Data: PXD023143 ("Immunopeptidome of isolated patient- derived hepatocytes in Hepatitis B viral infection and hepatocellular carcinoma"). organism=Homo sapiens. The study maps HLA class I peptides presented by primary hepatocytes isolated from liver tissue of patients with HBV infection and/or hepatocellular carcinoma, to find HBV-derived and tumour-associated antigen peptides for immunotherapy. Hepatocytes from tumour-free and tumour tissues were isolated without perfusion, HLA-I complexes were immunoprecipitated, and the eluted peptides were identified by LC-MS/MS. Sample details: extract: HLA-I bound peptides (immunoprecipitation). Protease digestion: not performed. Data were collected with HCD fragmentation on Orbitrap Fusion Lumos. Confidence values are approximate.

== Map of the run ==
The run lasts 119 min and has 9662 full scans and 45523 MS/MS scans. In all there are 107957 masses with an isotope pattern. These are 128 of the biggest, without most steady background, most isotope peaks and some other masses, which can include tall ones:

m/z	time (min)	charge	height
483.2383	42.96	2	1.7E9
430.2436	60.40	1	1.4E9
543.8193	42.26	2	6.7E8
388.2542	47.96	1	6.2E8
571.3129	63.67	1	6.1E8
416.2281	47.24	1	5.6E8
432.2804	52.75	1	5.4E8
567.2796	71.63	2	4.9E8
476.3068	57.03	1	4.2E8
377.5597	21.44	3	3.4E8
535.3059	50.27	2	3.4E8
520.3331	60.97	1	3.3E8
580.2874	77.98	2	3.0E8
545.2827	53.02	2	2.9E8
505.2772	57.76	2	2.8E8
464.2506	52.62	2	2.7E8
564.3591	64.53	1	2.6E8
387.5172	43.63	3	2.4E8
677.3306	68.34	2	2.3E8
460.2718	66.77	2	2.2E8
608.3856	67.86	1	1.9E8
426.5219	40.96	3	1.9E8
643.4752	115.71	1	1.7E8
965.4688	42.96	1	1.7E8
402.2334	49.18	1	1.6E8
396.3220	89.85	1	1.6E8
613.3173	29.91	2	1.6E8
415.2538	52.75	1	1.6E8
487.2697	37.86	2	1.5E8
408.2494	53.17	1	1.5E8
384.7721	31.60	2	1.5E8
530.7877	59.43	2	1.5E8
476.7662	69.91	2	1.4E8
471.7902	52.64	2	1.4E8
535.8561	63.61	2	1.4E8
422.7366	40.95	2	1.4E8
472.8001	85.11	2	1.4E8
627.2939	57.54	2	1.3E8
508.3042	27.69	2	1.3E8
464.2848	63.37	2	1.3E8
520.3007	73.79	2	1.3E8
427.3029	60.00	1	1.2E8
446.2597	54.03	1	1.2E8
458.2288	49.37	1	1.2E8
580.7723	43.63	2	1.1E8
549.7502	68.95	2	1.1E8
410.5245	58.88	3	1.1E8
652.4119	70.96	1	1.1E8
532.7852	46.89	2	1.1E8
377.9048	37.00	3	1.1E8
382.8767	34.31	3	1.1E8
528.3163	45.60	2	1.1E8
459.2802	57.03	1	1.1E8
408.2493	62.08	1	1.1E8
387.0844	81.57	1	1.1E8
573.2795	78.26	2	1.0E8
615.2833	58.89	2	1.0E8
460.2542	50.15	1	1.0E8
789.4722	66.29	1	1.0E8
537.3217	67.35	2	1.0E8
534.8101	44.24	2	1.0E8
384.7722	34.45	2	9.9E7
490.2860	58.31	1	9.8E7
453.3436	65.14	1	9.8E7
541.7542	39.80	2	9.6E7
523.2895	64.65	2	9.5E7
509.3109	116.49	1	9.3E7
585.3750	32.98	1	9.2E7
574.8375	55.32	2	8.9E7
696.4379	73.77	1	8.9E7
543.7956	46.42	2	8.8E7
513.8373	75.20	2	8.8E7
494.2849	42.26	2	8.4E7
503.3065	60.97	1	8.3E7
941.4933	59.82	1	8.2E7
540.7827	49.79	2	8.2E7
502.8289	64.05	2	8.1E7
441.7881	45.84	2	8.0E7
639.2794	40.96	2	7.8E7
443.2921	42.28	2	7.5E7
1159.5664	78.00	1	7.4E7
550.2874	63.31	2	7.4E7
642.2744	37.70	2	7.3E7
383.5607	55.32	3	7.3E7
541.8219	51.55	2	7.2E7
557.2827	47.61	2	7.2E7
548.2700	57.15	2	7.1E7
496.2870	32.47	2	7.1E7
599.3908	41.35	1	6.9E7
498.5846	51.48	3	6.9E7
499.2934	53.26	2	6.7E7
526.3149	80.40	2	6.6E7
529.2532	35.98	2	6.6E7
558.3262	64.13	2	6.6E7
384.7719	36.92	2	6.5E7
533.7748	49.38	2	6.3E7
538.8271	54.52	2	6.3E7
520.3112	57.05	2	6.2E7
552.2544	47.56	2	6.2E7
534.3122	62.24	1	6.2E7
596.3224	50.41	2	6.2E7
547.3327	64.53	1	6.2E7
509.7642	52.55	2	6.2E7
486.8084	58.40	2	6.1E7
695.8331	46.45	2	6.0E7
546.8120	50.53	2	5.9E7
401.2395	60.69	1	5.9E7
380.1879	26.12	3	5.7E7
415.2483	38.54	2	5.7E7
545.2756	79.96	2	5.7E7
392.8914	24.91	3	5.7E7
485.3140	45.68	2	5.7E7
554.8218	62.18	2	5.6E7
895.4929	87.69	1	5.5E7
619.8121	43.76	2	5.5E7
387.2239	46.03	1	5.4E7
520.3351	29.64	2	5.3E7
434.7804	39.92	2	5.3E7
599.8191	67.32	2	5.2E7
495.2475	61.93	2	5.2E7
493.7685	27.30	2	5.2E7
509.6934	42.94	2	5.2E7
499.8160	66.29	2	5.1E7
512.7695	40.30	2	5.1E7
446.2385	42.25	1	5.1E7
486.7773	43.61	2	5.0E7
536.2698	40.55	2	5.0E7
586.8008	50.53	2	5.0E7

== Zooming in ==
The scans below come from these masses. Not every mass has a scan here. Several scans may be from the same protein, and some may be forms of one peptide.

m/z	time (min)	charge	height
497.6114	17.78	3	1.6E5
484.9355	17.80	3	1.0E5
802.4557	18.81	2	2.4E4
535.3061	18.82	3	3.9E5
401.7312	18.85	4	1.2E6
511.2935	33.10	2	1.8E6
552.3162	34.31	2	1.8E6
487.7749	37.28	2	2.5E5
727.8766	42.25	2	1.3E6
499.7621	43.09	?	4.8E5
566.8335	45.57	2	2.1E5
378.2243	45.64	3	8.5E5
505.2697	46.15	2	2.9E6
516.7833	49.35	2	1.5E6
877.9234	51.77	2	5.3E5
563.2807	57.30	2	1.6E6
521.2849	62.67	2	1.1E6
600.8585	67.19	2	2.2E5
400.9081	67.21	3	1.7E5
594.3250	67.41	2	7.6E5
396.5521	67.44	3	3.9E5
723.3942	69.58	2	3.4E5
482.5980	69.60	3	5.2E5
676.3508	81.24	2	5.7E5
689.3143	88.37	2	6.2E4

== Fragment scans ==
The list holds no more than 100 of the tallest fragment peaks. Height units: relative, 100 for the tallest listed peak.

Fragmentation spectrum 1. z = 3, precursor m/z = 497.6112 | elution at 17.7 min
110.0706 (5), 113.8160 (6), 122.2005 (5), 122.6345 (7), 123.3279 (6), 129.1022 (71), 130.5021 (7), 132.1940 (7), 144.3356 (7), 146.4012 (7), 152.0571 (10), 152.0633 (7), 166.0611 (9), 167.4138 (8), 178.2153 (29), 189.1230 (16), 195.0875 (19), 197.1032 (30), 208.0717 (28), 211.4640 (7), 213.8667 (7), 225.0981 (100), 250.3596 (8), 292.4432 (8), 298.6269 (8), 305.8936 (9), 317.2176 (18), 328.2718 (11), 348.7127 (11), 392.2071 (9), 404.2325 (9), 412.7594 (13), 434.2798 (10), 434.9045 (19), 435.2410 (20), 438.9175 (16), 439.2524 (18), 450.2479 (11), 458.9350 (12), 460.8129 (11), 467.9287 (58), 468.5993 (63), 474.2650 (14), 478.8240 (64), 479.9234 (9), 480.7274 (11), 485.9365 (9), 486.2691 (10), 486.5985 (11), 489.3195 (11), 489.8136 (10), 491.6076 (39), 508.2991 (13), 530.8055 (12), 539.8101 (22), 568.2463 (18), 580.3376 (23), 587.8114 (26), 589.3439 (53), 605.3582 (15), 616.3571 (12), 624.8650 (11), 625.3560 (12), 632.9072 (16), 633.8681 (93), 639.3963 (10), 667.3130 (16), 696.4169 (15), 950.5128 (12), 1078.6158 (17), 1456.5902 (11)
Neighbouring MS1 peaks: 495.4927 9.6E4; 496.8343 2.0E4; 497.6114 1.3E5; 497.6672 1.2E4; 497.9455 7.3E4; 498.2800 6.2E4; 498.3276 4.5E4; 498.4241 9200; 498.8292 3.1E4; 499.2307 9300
Ranking:
#1 SHGSAQVKGHGKKVA (prob. 99%)
Protein: Hemoglobin subunit alpha (HBA1, P69905) (or a close relative)
Assigned peaks:
110.07,imm(H)
189.12,y2
197.10,a2
225.10,b2
317.22,y3
348.71,y7(2+)
412.76,y8(2+)
468.60,y14(3+)
491.61,prec-H2O(3+)
568.25,b6
587.81,b12(2+)
605.36,y12(2+)
624.87,y13-H2O(2+)
625.36,y13-NH3(2+)
633.87,y13(2+)
639.40,y6
667.31,b7
696.42,y7

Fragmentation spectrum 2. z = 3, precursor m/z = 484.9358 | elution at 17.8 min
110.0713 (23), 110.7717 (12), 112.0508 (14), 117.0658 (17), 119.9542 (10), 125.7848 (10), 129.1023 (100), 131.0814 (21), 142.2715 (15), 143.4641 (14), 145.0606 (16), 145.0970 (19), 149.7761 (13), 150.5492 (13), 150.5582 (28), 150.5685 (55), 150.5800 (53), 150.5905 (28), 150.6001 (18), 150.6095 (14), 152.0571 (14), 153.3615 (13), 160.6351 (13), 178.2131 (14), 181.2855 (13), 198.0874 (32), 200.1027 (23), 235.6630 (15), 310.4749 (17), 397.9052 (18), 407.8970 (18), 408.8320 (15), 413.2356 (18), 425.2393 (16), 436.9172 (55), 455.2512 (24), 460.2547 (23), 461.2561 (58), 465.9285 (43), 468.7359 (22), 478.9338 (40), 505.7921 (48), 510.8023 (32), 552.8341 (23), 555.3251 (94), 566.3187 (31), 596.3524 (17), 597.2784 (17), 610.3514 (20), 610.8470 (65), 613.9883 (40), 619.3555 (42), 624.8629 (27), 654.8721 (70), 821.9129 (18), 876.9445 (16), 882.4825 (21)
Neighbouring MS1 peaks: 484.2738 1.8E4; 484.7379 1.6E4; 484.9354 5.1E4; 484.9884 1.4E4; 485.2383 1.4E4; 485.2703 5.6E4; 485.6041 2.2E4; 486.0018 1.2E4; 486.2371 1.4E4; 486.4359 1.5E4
Ranking:
#1 GSAQVKGHGKKVADA (prob. 99%)
Protein: Hemoglobin subunit alpha (HBA1, P69905) (or a close relative)
Assigned peaks:
110.07,imm(H)
117.07,a2
145.06,b2
198.09,b3-H2O
413.24,y8(2+)
436.92,y13(3+)
465.93,y14(3+)
478.93,prec-H2O(3+)
505.79,y10(2+)
555.33,y11(2+)
610.35,y12-H2O(2+)
610.85,y12-NH3(2+)
619.36,y12(2+)
624.86,b13(2+)
654.87,y13(2+)
882.48,y9

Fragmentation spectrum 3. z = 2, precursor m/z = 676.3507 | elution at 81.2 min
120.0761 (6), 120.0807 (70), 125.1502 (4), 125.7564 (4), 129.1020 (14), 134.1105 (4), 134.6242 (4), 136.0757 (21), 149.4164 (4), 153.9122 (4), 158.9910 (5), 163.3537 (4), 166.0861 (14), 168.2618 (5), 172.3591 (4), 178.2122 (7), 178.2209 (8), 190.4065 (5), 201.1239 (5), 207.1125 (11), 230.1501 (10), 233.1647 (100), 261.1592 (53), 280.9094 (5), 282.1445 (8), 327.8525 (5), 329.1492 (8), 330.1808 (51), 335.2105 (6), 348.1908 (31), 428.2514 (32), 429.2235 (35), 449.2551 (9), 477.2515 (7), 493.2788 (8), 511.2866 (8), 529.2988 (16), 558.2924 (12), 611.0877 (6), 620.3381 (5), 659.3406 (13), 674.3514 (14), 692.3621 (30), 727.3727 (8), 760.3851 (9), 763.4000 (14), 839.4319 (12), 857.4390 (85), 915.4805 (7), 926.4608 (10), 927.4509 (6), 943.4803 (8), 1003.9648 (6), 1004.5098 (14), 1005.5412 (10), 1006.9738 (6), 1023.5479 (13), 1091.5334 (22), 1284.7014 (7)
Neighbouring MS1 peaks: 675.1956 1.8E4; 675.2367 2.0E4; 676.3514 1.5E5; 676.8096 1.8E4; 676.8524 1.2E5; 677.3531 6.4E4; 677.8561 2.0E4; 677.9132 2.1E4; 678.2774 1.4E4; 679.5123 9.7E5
Ranking:
#1 FLSFPTTKTYF (prob. 99%)
Protein: Hemoglobin subunit alpha (HBA1, P69905) (or a close relative)
Assigned peaks:
120.08,imm(F)
136.08,imm(Y)
166.09,y1
201.12,int LS
230.15,int TK
233.16,a2
261.16,b2
329.15,y2
330.18,b3-H2O
348.19,b3
428.25,int PTTK
429.22,y7(2+)
477.25,b4-H2O
529.30,int PTTKT
558.29,y4
659.34,y5
692.36,int PTTKTY
760.39,y6
839.43,y7-H2O
857.44,y7
1004.51,y8
1005.54,b9-H2O
1023.55,b9
1091.53,y9

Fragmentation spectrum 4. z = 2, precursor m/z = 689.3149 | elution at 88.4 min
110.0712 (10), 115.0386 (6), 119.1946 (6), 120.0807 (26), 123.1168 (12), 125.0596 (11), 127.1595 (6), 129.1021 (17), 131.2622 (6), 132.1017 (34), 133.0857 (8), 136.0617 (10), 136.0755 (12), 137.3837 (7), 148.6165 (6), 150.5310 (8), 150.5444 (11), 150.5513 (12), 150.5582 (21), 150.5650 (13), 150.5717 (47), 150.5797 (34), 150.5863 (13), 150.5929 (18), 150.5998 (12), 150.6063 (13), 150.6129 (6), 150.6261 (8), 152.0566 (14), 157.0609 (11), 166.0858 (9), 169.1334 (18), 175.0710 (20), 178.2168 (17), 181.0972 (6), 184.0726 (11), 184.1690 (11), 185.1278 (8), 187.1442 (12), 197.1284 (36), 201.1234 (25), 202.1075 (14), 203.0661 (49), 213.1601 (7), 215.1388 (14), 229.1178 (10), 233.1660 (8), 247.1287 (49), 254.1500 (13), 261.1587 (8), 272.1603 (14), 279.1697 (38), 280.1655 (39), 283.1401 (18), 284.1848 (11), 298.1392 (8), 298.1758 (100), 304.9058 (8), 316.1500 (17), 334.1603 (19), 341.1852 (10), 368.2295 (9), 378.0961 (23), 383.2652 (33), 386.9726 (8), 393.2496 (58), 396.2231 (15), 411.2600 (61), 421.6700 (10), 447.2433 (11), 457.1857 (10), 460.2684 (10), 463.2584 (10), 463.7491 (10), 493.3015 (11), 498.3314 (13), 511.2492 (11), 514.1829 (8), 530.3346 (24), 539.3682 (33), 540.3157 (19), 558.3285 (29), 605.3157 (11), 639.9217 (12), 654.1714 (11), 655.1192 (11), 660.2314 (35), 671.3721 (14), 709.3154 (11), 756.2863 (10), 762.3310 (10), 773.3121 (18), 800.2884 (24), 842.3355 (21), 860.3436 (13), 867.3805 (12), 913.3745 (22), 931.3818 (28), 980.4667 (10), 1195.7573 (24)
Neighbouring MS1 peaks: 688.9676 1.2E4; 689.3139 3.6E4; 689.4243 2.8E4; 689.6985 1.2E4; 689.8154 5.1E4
Ranking:
#1 DDM[+15.9949]PNALSALSDL (prob. 99%)
Protein: Hemoglobin subunit alpha (HBA1, P69905) (or a close relative)
Assigned peaks:
132.10,y1
203.07,a2
229.12,y2-H2O
247.13,y2
254.15,int ALS-H2O
272.16,int ALS
283.14,int PNA
316.15,y3-H2O
334.16,y3
378.10,b3
396.22,int PNAL
447.24,y4
605.32,y6
660.23,b6
709.32,b7-CH4SO
756.29,b7-NH3
773.31,b7
842.34,b8-H2O
860.34,b8
867.38,b9-CH4SO
913.37,b9-H2O
931.38,b9
980.47,b10-CH4SO

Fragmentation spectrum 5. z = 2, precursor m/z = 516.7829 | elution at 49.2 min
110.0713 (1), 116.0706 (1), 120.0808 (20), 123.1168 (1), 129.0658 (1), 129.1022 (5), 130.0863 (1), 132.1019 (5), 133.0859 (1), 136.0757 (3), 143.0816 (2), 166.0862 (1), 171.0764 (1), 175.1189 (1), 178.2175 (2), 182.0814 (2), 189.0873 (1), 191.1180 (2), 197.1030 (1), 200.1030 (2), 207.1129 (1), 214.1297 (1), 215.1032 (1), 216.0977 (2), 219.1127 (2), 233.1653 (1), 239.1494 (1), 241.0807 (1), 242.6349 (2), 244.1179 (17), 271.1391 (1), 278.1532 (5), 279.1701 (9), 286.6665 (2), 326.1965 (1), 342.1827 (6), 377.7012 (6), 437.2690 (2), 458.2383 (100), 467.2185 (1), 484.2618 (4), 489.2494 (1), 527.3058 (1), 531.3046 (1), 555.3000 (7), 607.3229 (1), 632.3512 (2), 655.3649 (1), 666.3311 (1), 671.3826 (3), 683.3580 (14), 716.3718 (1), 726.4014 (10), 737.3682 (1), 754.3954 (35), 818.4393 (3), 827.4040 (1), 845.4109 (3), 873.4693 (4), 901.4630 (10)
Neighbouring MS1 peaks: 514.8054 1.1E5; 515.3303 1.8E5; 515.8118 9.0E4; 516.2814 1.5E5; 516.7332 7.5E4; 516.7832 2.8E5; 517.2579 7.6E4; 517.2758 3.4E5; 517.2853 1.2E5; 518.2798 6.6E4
Ranking:
#1 RQQAAQAFI (prob. 99%)
Protein: U3 small nucleolar RNA-associated protein NOL7 (NOL7, Q9UMY1)
Assigned peaks:
120.08,imm(F)
132.10,y1
242.63,b4(2+)
271.14,int QAA
278.15,b5(2+)
279.17,y2
342.18,b6(2+)
377.70,b7(2+)
484.26,b4
527.31,a5
555.30,b5
655.36,a6
666.33,b6-NH3
683.36,b6
726.40,a7
737.37,b7-NH3
754.40,b7
873.47,a8
901.46,b8

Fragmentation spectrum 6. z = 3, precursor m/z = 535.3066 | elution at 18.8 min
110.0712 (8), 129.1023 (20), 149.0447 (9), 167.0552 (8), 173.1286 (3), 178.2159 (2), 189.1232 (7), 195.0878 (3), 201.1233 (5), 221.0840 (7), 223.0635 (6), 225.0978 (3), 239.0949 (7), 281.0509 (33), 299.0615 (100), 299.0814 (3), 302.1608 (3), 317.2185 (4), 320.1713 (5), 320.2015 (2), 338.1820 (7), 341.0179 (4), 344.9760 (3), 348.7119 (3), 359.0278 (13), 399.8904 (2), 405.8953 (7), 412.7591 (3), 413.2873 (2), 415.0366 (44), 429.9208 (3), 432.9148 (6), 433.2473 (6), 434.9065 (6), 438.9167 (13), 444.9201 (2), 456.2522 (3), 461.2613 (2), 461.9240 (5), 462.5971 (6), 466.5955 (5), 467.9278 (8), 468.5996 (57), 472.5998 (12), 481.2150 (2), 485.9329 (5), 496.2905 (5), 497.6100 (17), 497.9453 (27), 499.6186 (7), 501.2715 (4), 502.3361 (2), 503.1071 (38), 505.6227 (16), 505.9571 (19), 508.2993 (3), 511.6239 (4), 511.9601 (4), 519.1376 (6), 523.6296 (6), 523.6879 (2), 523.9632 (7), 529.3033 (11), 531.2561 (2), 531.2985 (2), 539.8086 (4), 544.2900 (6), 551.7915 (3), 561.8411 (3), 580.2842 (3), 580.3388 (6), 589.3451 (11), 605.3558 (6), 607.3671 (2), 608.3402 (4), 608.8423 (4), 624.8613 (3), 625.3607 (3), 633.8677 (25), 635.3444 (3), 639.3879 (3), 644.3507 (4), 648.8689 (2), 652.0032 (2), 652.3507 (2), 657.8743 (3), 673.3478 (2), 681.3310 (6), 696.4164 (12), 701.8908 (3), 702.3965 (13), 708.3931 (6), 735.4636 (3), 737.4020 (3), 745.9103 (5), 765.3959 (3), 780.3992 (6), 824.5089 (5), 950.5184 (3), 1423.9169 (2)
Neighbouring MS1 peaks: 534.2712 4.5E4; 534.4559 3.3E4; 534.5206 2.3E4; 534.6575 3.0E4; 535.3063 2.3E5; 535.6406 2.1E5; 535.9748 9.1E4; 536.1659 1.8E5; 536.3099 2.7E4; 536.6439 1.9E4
Against scan 1, the neutral mass is about 113.09 Da heavier. The peaks in common include scan 1's y3, y6, y7, y7(2+), y8(2+), y12(2+), y13(2+) and y14(3+). Shifted by that mass, divided by the ion's charge: that scan's b2 to 338.18 (b3 here), b6 to 681.33 (b7 here), b7 to 780.40 (b8 here), b12(2+) to 644.35 (b13(2+) here).
Ranking:
#1 LSHGSAQVKGHGKKVA (prob. 99%)
Protein: Hemoglobin subunit alpha (HBA1, P69905) (or a close relative)
Assigned peaks:
110.07,imm(H)
173.13,a2
189.12,y2
201.12,b2
317.22,y3
320.17,b3-H2O
320.20,y6(2+)
338.18,b3
348.71,y7(2+)
412.76,y8(2+)
413.29,int GKKV
468.60,y14(3+)
497.61,y15(3+)
497.95,y15(3+) isotope
502.34,y5
529.30,prec-H2O(3+)
551.79,b11(2+)
561.84,y11(2+)
605.36,y12(2+)
624.86,y13-H2O(2+)
625.36,y13-H2O(2+) isotope
633.87,y13(2+)
635.34,b13-H2O(2+)
639.39,y6
644.35,b13(2+)
681.33,b7
696.42,y7
702.40,y14(2+)
708.39,b14(2+)
737.40,y15-NH3(2+)
745.91,y15(2+)
780.40,b8
824.51,y8

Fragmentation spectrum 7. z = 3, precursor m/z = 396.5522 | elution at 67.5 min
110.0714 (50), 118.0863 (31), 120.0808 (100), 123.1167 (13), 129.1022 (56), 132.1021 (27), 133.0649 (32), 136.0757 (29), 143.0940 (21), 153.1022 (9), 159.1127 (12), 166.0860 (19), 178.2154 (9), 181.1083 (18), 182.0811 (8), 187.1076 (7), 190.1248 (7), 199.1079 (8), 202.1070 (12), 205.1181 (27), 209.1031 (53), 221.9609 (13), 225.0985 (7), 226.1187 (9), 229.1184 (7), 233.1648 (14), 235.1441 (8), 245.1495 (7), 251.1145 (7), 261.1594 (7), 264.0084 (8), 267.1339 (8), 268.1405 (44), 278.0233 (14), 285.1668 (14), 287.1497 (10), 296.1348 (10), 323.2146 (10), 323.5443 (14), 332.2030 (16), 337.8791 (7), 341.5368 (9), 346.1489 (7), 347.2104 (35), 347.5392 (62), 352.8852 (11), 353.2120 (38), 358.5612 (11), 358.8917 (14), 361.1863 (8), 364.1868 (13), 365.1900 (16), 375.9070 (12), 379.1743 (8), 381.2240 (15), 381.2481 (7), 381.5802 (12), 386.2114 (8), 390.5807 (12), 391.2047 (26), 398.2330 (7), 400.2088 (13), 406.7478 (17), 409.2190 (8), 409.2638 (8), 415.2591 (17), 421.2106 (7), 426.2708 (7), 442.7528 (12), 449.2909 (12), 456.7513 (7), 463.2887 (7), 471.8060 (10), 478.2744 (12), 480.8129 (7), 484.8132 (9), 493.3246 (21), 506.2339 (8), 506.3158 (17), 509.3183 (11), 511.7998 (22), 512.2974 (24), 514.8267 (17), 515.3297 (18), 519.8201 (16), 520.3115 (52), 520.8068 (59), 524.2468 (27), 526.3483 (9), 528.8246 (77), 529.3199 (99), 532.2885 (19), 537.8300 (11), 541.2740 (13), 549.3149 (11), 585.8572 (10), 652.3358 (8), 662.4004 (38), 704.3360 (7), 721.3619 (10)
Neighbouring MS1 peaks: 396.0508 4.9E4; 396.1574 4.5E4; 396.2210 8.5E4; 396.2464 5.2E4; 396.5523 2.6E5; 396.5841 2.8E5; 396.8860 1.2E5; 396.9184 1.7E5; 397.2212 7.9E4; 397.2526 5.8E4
Ranking:
#1 HASLDKFLASV (prob. 99%)
Protein: Hemoglobin subunit alpha (HBA1, P69905) (or a close relative)
Assigned peaks:
110.07,imm(H)
118.09,y1
120.08,imm(F)
181.11,a2
187.11,y2-H2O
205.12,y2
209.10,b2
268.14,a3
296.13,b3
381.22,a4
391.20,b4-H2O
400.21,b7(2+)
409.22,b4
456.75,b8(2+)
506.23,b5-H2O
524.25,b5
652.34,b6

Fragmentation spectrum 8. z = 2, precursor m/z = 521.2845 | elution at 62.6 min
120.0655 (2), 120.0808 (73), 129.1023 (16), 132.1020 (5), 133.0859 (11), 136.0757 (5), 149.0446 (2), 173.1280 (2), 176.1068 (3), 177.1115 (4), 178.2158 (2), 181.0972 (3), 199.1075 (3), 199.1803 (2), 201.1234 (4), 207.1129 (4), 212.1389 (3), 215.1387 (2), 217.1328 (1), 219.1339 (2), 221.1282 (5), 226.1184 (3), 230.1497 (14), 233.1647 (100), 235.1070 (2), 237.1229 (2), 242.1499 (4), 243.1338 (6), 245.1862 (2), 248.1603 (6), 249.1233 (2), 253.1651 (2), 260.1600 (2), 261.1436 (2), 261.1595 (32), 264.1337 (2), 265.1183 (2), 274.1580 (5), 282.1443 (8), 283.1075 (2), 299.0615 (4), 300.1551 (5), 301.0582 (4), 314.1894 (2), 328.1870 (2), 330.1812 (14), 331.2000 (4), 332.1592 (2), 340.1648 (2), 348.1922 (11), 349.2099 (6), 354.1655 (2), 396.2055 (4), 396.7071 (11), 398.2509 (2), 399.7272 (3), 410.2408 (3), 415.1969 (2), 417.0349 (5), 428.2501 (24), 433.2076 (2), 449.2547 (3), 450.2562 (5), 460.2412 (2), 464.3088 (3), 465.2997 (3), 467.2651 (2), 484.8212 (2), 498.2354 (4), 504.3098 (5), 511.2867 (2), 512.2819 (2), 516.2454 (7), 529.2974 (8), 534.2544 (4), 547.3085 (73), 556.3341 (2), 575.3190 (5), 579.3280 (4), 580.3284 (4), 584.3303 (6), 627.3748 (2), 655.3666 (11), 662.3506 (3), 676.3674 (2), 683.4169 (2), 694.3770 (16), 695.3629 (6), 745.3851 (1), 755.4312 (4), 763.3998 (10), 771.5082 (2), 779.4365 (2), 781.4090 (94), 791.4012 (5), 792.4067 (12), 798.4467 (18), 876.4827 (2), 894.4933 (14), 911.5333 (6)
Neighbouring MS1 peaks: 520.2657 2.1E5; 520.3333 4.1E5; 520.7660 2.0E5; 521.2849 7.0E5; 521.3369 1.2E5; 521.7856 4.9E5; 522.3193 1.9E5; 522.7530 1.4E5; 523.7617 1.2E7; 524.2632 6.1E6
Against scan 3, this peptide measures about 310.13 Da lighter. Recurring here: that scan's b2 and b3. Moved by the same mass, divided by the ion's charge: that scan's y4 to 248.16 (y2 here), y5 to 349.21 (y3 here), y6 to 450.26 (y4 here), y7 to 547.31 (y5 here), y7(2+) to 274.16 (y5(2+) here).
Ranking:
#1 FLSFPTTKT (prob. 99%)
Protein: Hemoglobin subunit alpha (HBA1, P69905) (or a close relative)
Assigned peaks:
120.07,y1
120.08,imm(F)
173.13,int LS-CO
181.10,int PT-H2O
199.11,int PT
201.12,int LS
207.11,int SF-CO
230.15,y2-H2O
233.16,a2
235.11,int SF
248.16,y2
261.16,b2
274.16,y5(2+)
282.14,int PTT-H2O
300.16,int PTT
330.18,b3-H2O
331.20,y3-H2O
332.16,int SFP
348.19,b3
349.21,y3
428.25,int PTTK
433.21,int SFPT
450.26,y4
512.28,prec-H2O(2+)
529.30,y5-H2O
547.31,y5
676.37,y6-H2O
694.38,y6
763.40,y7-H2O
781.41,y7
876.48,y8-H2O
894.49,y8

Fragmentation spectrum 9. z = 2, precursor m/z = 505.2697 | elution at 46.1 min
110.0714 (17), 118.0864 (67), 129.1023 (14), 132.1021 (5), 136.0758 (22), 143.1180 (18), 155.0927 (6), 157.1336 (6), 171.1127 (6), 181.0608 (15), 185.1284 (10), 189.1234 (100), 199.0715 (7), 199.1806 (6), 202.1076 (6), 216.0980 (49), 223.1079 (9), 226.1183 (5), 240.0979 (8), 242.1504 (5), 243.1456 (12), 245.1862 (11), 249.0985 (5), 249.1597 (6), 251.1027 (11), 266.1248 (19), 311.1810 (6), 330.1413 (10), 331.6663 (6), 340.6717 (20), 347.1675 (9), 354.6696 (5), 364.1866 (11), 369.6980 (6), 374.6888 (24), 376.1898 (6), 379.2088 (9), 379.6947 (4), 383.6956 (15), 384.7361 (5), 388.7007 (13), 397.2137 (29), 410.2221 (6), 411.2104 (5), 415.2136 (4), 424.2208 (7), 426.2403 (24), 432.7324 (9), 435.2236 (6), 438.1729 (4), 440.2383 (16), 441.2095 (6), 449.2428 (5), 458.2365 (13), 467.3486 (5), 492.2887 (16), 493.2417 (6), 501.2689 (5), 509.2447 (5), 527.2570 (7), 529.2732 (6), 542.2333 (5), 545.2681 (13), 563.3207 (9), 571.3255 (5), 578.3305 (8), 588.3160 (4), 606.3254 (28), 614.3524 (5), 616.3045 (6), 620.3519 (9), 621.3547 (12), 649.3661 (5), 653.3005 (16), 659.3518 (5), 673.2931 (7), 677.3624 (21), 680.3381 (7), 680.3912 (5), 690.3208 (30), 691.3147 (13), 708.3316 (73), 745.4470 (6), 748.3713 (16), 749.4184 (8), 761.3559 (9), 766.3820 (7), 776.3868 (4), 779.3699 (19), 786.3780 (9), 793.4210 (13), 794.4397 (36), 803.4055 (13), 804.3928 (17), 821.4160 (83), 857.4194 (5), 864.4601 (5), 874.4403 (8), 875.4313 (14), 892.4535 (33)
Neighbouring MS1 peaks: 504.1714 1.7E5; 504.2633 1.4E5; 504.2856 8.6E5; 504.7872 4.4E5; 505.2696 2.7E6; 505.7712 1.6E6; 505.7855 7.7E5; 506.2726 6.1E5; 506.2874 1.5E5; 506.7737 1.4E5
Ranking:
#1 SQNKSYLAV (prob. 99%)
Protein: U3 small nucleolar RNA-associated protein NOL7 (NOL7, Q9UMY1)
Assigned peaks:
118.09,y1
136.08,imm(Y)
157.13,int LA-CO
171.11,y2-H2O
185.13,int LA
189.12,y2
199.07,b2-NH3
216.10,b2
223.11,int SY-CO
243.15,int NK
251.10,int SY
330.14,b3
354.67,b6(2+)
364.19,int SYL
411.21,b7(2+)
435.22,int SYLA
441.21,b4-NH3
458.24,b4
493.24,int NKSY
527.26,b5-H2O
545.27,b5
680.34,a6
690.32,b6-H2O
708.33,b6
793.42,a7
794.44,y7
803.41,b7-H2O
804.39,b7-NH3
821.42,b7
864.46,a8
874.44,b8-H2O
875.43,b8-NH3
892.45,b8
Apparently also in the isolation window: HQGDSKLLI, charge 2, m/z 505.78; its peaks: y1 132.10, y2 245.19, b2 266.12, b4 438.17, b6 653.30, y7 745.45, b7 766.38

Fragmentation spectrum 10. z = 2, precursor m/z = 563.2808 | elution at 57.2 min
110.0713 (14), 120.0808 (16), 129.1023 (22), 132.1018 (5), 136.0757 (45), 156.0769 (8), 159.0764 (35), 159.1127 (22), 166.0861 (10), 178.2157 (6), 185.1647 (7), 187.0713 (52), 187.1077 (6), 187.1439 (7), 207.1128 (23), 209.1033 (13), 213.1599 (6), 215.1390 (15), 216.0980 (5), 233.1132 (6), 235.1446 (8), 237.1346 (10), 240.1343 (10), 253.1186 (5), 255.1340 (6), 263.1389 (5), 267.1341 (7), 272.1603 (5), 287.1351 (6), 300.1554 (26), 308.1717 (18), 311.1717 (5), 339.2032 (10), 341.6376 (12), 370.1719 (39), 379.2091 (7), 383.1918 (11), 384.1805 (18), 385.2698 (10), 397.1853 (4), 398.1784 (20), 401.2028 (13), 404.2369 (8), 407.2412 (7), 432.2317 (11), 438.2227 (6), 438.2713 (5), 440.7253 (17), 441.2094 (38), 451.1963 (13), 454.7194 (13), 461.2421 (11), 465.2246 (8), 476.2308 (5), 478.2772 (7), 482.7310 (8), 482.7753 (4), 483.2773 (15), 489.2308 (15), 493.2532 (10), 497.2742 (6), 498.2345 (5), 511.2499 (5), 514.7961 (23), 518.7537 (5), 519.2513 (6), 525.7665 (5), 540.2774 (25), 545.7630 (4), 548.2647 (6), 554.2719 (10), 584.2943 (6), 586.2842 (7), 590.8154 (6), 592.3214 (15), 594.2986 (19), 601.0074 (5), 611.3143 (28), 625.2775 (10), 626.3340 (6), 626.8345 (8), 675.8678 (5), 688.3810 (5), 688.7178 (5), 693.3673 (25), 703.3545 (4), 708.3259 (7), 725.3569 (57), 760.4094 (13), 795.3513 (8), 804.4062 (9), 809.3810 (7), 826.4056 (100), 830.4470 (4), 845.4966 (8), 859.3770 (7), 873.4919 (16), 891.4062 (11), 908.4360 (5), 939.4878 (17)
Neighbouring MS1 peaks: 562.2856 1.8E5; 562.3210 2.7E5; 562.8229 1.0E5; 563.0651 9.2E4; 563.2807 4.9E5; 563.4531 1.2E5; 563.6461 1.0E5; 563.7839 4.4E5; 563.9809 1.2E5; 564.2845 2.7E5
Ranking:
#1 DALTNAVAHVD (prob. 99%)
Protein: Hemoglobin subunit alpha (HBA1, P69905) (or a close relative)
Assigned peaks:
110.07,imm(H)
159.08,a2
187.07,b2
233.11,y2
272.16,a3
287.14,int TNA
300.16,b3
308.17,int VAH
370.17,y3
379.21,int AVAH
383.19,b4-H2O
401.20,b4
407.24,int VAHV
438.22,b9-H2O(2+)
441.21,y4
461.24,y9-H2O(2+)
540.28,y5
554.27,prec-H2O(2+)
586.28,b6
611.31,y6
708.33,y7-NH3
725.36,y7
809.38,y8-NH3
826.41,y8
939.49,y9

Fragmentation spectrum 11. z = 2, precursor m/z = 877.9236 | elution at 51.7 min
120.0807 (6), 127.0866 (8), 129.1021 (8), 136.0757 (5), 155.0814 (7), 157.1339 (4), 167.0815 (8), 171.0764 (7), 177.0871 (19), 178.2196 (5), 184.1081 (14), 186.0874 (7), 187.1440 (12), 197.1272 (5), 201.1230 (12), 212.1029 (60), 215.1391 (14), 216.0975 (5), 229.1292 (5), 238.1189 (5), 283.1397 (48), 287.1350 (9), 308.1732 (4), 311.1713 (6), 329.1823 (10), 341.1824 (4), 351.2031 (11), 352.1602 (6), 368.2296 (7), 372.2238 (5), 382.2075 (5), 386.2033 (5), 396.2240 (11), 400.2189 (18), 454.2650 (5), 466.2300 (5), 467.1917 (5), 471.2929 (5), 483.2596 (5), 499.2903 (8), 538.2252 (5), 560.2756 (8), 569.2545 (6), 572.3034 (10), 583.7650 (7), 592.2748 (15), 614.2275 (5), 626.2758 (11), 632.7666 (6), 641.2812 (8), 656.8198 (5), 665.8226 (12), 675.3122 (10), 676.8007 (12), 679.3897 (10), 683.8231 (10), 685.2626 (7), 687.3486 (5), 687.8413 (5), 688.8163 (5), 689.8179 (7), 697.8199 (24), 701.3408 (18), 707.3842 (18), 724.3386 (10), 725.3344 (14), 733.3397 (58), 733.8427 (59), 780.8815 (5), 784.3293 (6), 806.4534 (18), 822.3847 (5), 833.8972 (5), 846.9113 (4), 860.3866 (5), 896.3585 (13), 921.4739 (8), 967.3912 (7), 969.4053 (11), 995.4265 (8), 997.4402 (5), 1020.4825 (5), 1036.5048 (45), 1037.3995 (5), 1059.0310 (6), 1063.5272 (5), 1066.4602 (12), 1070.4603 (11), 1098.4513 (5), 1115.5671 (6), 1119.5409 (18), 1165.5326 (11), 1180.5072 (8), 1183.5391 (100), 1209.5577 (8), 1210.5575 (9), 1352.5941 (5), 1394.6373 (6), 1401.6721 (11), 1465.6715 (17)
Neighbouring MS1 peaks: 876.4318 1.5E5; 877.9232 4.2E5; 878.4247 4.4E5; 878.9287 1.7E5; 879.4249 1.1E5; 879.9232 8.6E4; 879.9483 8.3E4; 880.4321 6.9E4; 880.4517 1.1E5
Ranking:
#1 LTNAVAHVDDM[+15.9949]PNALSA (prob. 99%)
Protein: Hemoglobin subunit alpha (HBA1, P69905) (or a close relative)
Assigned peaks:
177.09,y2
184.11,int PN-CO
186.09,int NA
187.14,a2
197.13,b2-H2O
201.12,int LS
212.10,int PN
215.14,b2
216.10,int TN
283.14,int PNA
287.14,int TNA
308.17,int VAH
311.17,b3-H2O
329.18,b3
352.16,int HVD
372.22,a4
382.21,b4-H2O
386.20,int TNAV
396.22,int PNAL
400.22,b4
467.19,int HVDD
471.29,a5
483.26,int PNALS
499.29,b5
572.30,y6
583.77,b11-NH3(2+)
592.27,b11(2+)
679.39,a7
688.82,b13-H2O(2+)
697.82,b13(2+)
707.38,b7
724.34,b14-H2O(2+)
733.34,b14(2+)
733.84,b14(2+) isotope
780.88,b15-H2O(2+)
806.45,b8
921.47,b9
1036.50,b10
1119.54,b11-CH4SO
1165.53,b11-H2O
1183.54,b11
1394.64,b13
1401.67,b14-CH4SO
1465.67,b14

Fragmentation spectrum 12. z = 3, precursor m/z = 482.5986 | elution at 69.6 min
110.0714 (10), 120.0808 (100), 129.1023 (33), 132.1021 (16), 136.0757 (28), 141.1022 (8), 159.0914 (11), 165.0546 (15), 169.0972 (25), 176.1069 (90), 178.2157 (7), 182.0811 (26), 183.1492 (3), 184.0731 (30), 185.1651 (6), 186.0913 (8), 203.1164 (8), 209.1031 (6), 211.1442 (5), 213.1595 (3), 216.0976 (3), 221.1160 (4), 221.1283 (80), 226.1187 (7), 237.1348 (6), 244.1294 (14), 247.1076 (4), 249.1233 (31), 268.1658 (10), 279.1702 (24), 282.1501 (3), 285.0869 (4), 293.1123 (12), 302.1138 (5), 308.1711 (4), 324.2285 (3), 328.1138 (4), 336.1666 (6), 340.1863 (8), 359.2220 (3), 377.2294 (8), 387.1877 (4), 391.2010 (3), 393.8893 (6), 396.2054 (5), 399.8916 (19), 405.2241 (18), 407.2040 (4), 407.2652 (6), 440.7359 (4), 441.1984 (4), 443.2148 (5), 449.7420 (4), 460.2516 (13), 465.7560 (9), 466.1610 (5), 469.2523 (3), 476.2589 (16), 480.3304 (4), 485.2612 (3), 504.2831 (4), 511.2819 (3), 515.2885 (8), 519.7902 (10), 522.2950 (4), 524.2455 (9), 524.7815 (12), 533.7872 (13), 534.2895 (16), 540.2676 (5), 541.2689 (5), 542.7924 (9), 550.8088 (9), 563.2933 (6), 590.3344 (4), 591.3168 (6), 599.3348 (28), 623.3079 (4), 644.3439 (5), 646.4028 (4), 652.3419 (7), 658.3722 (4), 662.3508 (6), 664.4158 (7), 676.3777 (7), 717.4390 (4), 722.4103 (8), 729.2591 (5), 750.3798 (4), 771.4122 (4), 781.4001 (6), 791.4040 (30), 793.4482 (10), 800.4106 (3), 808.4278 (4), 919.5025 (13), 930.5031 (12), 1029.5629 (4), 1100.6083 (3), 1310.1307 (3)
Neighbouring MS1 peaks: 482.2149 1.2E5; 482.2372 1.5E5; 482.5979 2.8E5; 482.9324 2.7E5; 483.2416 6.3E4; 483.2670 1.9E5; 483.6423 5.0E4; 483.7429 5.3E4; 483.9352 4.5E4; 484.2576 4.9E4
Ranking:
#1 FTPAVHASLDKFL (prob. 99%)
Protein: Hemoglobin subunit alpha (HBA1, P69905) (or a close relative)
Assigned peaks:
110.07,imm(H)
120.08,imm(F)
132.10,y1
221.13,a2
249.12,b2
268.17,int PAV
279.17,y2
308.17,int AVH
387.19,int ASLD
399.89,y11(3+)
405.22,int PAVH
407.27,y3
465.76,y8(2+)
476.26,int PAVHA
504.28,y4-H2O
515.29,y9(2+)
522.30,y4
550.81,y10(2+)
563.29,int PAVHAS
590.33,y11-H2O(2+)
599.33,y11(2+)
722.41,y6
793.45,y7
930.50,y8
1029.56,y9
1100.61,y10

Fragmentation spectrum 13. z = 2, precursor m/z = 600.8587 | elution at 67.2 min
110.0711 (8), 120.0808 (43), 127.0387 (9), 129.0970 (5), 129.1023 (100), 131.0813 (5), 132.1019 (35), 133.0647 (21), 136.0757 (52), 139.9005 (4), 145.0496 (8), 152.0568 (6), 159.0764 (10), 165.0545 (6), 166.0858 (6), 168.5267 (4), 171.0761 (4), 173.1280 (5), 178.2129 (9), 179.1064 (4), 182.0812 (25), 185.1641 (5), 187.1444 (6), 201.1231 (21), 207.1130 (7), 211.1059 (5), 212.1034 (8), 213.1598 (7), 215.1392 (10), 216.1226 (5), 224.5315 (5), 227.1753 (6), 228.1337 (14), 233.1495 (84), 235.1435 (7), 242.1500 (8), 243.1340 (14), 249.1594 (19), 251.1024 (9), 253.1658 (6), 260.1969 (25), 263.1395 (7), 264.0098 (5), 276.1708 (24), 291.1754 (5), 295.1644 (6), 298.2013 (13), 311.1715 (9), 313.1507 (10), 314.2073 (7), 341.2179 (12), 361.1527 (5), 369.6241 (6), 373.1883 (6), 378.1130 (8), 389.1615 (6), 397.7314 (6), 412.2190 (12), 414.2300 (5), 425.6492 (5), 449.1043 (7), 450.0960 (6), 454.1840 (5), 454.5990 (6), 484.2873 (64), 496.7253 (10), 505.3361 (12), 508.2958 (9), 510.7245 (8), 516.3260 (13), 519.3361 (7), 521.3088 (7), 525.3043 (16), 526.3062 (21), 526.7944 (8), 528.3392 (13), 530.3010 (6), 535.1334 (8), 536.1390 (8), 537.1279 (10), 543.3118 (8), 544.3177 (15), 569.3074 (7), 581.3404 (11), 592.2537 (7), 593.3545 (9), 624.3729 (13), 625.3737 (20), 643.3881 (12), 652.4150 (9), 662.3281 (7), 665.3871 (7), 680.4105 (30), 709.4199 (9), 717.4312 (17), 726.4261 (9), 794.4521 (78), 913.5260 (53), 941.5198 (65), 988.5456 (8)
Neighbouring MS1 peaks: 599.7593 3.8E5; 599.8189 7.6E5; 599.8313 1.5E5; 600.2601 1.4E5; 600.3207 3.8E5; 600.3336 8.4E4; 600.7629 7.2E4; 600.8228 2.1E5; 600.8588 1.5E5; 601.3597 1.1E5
Ranking:
#1 LRVDPVNFKL (prob. 99%)
Protein: Hemoglobin subunit alpha (HBA1, P69905) (or a close relative)
Assigned peaks:
120.08,imm(F)
132.10,y1
253.17,b2-NH3
260.20,y2
291.18,b5(2+)
311.17,int PVN
397.73,b7(2+)
484.29,b4
521.31,y4
526.31,b9-H2O(2+)
526.79,b9-NH3(2+)
544.32,y9(2+)
581.34,b5
652.42,a6
680.41,b6
717.43,y6
794.45,b7
913.53,a8
941.52,b8

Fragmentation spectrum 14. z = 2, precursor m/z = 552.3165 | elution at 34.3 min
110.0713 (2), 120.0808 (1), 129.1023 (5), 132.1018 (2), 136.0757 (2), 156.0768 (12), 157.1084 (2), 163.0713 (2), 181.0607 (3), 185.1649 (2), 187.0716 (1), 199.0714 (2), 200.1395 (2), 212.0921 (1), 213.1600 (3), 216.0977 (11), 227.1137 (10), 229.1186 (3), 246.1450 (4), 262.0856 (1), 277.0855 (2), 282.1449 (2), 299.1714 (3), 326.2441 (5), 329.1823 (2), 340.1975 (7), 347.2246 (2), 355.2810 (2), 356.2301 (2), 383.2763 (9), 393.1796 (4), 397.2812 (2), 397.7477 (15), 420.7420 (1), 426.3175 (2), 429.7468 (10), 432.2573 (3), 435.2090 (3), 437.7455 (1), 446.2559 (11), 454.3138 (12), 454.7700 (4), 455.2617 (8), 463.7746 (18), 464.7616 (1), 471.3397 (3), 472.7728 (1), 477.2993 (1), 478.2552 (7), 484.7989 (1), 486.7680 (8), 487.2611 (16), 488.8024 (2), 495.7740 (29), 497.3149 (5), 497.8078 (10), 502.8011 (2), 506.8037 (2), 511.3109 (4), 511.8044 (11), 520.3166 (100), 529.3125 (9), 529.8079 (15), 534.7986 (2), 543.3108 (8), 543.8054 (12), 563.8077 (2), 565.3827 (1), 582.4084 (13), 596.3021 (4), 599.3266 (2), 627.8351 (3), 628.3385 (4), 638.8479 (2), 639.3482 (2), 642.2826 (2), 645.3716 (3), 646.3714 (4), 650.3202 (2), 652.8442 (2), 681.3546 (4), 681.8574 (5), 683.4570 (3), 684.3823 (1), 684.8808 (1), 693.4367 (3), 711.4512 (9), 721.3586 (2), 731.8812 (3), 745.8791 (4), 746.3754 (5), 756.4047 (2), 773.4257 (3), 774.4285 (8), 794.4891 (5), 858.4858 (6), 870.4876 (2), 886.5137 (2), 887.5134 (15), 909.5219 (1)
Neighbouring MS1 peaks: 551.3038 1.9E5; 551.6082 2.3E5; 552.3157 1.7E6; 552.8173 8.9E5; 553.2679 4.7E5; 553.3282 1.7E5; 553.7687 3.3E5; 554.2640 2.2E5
Ranking:
#1 RLIAKEM[+15.9949]NI (prob. 99%)
Protein: WD repeat- and FYVE domain-containing protein 4 (WDFY4, Q6ZS81)
Assigned peaks:
132.10,y1
229.12,y2-NH3
246.15,y2
347.22,b6-H2O(2+)
355.28,a3
356.23,b6(2+)
383.28,b3
393.18,y3
420.74,b7-H2O(2+)
426.32,a4
429.75,b7(2+)
454.31,b4
478.26,b8-NH3(2+)
486.77,b8(2+)
520.32,prec-CH4SO(2+)
543.31,prec-H2O(2+)
543.81,prec-NH3(2+)
565.38,b5-NH3
582.41,b5
650.32,y5
683.46,a6
693.44,b6-H2O
711.45,b6
721.36,y6
794.49,b7-CH4SO
858.49,b7
Apparently also in the isolation window: SQLQTRQQI, charge 2, m/z 551.30; its peaks: b2 216.10, b3 329.18, y5 645.37, y6 773.43, y7 886.51

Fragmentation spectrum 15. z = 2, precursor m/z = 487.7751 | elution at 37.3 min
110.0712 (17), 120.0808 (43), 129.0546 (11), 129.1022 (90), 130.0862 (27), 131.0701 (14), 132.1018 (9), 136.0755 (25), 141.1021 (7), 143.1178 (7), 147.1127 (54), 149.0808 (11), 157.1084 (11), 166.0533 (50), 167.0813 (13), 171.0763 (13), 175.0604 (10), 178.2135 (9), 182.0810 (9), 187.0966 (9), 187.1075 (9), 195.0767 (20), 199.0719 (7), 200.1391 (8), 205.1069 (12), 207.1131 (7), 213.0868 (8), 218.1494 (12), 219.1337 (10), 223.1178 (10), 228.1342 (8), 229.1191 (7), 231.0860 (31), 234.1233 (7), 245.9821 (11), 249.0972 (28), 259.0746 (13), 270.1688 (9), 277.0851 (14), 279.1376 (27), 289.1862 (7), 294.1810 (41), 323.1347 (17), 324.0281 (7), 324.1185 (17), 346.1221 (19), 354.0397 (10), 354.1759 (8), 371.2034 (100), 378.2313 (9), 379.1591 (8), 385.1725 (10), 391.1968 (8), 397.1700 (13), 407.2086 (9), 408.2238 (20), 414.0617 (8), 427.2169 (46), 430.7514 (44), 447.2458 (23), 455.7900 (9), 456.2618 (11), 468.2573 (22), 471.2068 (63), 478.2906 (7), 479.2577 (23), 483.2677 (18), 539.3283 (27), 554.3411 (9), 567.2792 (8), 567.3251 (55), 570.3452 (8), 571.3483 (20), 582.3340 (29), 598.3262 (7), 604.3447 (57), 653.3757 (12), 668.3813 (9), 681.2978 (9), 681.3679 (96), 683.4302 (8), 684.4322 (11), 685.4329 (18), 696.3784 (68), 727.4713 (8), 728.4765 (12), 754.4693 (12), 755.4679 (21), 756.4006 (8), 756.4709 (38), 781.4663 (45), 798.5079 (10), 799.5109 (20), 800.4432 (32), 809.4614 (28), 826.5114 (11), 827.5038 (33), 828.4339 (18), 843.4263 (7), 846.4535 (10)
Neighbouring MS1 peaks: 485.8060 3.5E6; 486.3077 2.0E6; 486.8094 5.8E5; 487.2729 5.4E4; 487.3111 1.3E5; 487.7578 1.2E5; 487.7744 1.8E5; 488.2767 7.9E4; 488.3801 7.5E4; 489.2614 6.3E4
Ranking:
#1 RVDPVNFK (prob. 98%)
Protein: Hemoglobin subunit alpha (HBA1, P69905) (or a close relative)
Assigned peaks:
120.08,imm(F)
129.10,y1-H2O
130.09,y1-NH3
147.11,y1
294.18,y2
354.18,b3-NH3
371.20,b3
391.20,y3-NH3
408.22,y3
468.26,b4
479.26,prec-NH3(2+)
539.33,a5
567.33,b5
604.34,y5
653.38,a6
681.37,b6
800.44,a7
828.43,b7

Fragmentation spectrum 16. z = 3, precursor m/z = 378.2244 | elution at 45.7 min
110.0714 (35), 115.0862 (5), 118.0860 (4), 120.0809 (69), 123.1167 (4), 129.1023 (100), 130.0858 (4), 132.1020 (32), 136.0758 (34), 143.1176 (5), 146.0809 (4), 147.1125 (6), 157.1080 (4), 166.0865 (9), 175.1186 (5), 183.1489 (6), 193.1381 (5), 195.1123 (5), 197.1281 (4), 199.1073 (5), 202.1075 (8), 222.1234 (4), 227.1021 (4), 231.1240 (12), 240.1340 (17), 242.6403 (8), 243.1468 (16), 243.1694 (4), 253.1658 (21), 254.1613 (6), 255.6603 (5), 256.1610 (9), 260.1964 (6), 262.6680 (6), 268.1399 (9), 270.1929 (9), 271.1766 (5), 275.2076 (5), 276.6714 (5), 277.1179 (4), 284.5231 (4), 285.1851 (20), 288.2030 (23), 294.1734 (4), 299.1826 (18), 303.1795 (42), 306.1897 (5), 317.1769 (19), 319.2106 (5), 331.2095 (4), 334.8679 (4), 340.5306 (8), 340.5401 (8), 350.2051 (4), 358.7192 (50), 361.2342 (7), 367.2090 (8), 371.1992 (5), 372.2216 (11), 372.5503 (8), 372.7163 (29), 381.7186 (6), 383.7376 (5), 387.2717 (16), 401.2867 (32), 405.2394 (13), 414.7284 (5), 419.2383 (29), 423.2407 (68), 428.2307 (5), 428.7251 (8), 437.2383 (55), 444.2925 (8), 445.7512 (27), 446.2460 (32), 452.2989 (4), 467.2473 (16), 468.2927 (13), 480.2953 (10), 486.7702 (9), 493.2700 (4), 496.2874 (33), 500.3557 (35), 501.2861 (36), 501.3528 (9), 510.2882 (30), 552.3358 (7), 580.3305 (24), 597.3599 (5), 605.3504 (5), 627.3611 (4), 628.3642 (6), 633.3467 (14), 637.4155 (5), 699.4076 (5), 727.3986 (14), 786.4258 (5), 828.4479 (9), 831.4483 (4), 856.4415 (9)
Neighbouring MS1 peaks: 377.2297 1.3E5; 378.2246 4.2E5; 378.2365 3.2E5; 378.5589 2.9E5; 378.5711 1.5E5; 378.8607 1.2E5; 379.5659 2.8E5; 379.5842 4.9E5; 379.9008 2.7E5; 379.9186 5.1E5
Ranking:
#1 RRNGLFEKL (prob. 99%)
Protein: WD repeat- and FYVE domain-containing protein 4 (WDFY4, Q6ZS81)
Assigned peaks:
120.08,imm(F)
132.10,y1
157.11,b2(2+)
242.64,b4(2+)
243.17,y2-NH3
260.20,y2
299.18,b5(2+)
372.22,prec-H2O(3+)
372.55,prec-NH3(3+)
372.72,b6(2+)
428.23,b7-H2O(2+)
428.73,b7-NH3(2+)
437.24,b7(2+)
467.25,b4-NH3
501.29,b8(2+)
580.33,b5-NH3
597.36,b5
727.40,b6-NH3
856.44,b7-NH3

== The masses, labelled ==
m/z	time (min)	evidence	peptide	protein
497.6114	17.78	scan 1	SHGSAQVKGHGKKVA	HBA1 (or a close relative)
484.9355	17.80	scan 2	GSAQVKGHGKKVADA	HBA1 (or a close relative)
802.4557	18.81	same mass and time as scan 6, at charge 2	LSHGSAQVKGHGKKVA	HBA1 (or a close relative)
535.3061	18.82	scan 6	LSHGSAQVKGHGKKVA	HBA1 (or a close relative)
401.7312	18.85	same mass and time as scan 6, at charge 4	LSHGSAQVKGHGKKVA	HBA1 (or a close relative)
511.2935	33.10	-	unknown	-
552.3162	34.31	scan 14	RLIAKEM[+15.9949]NI	WDFY4
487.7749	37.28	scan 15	RVDPVNFK	HBA1 (or a close relative)
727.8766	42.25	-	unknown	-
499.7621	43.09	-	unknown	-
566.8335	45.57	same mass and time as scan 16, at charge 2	RRNGLFEKL	WDFY4
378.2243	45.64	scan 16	RRNGLFEKL	WDFY4
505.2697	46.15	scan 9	SQNKSYLAV	NOL7
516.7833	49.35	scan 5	RQQAAQAFI	NOL7
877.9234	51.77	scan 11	LTNAVAHVDDM[+15.9949]PNALSA	HBA1 (or a close relative)
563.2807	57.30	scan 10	DALTNAVAHVD	HBA1 (or a close relative)
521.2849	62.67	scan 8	FLSFPTTKT	HBA1 (or a close relative)
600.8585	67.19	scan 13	LRVDPVNFKL	HBA1 (or a close relative)
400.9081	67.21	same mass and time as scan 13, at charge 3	LRVDPVNFKL	HBA1 (or a close relative)
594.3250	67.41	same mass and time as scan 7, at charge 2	HASLDKFLASV	HBA1 (or a close relative)
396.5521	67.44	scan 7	HASLDKFLASV	HBA1 (or a close relative)
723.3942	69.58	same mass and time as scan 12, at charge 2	FTPAVHASLDKFL	HBA1 (or a close relative)
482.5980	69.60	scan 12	FTPAVHASLDKFL	HBA1 (or a close relative)
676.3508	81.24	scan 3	FLSFPTTKTYF	HBA1 (or a close relative)
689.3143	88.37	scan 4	DDM[+15.9949]PNALSALSDL	HBA1 (or a close relative)

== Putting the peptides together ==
- Scans 1, 2, 3, 4, 6, 7, 8, 10, 11, 12, 13 and 15: 12 peptides of Hemoglobin subunit alpha (HBA1, P69905). These scans cover residues 34-44, 49-87, 92-101 and 118-133 of its 142 residues. 2 of the peptides could also come from a close relative.
- Scans 5 and 9: 2 peptides of U3 small nucleolar RNA-associated protein NOL7 (NOL7, Q9UMY1). These scans cover residues 167-175 and 186-194 of its 257 residues.
- Scans 14 and 16: 2 peptides of WD repeat- and FYVE domain-containing protein 4 (WDFY4, Q6ZS81). These scans cover residues 703-711 and 1313-1321 of its 3184 residues.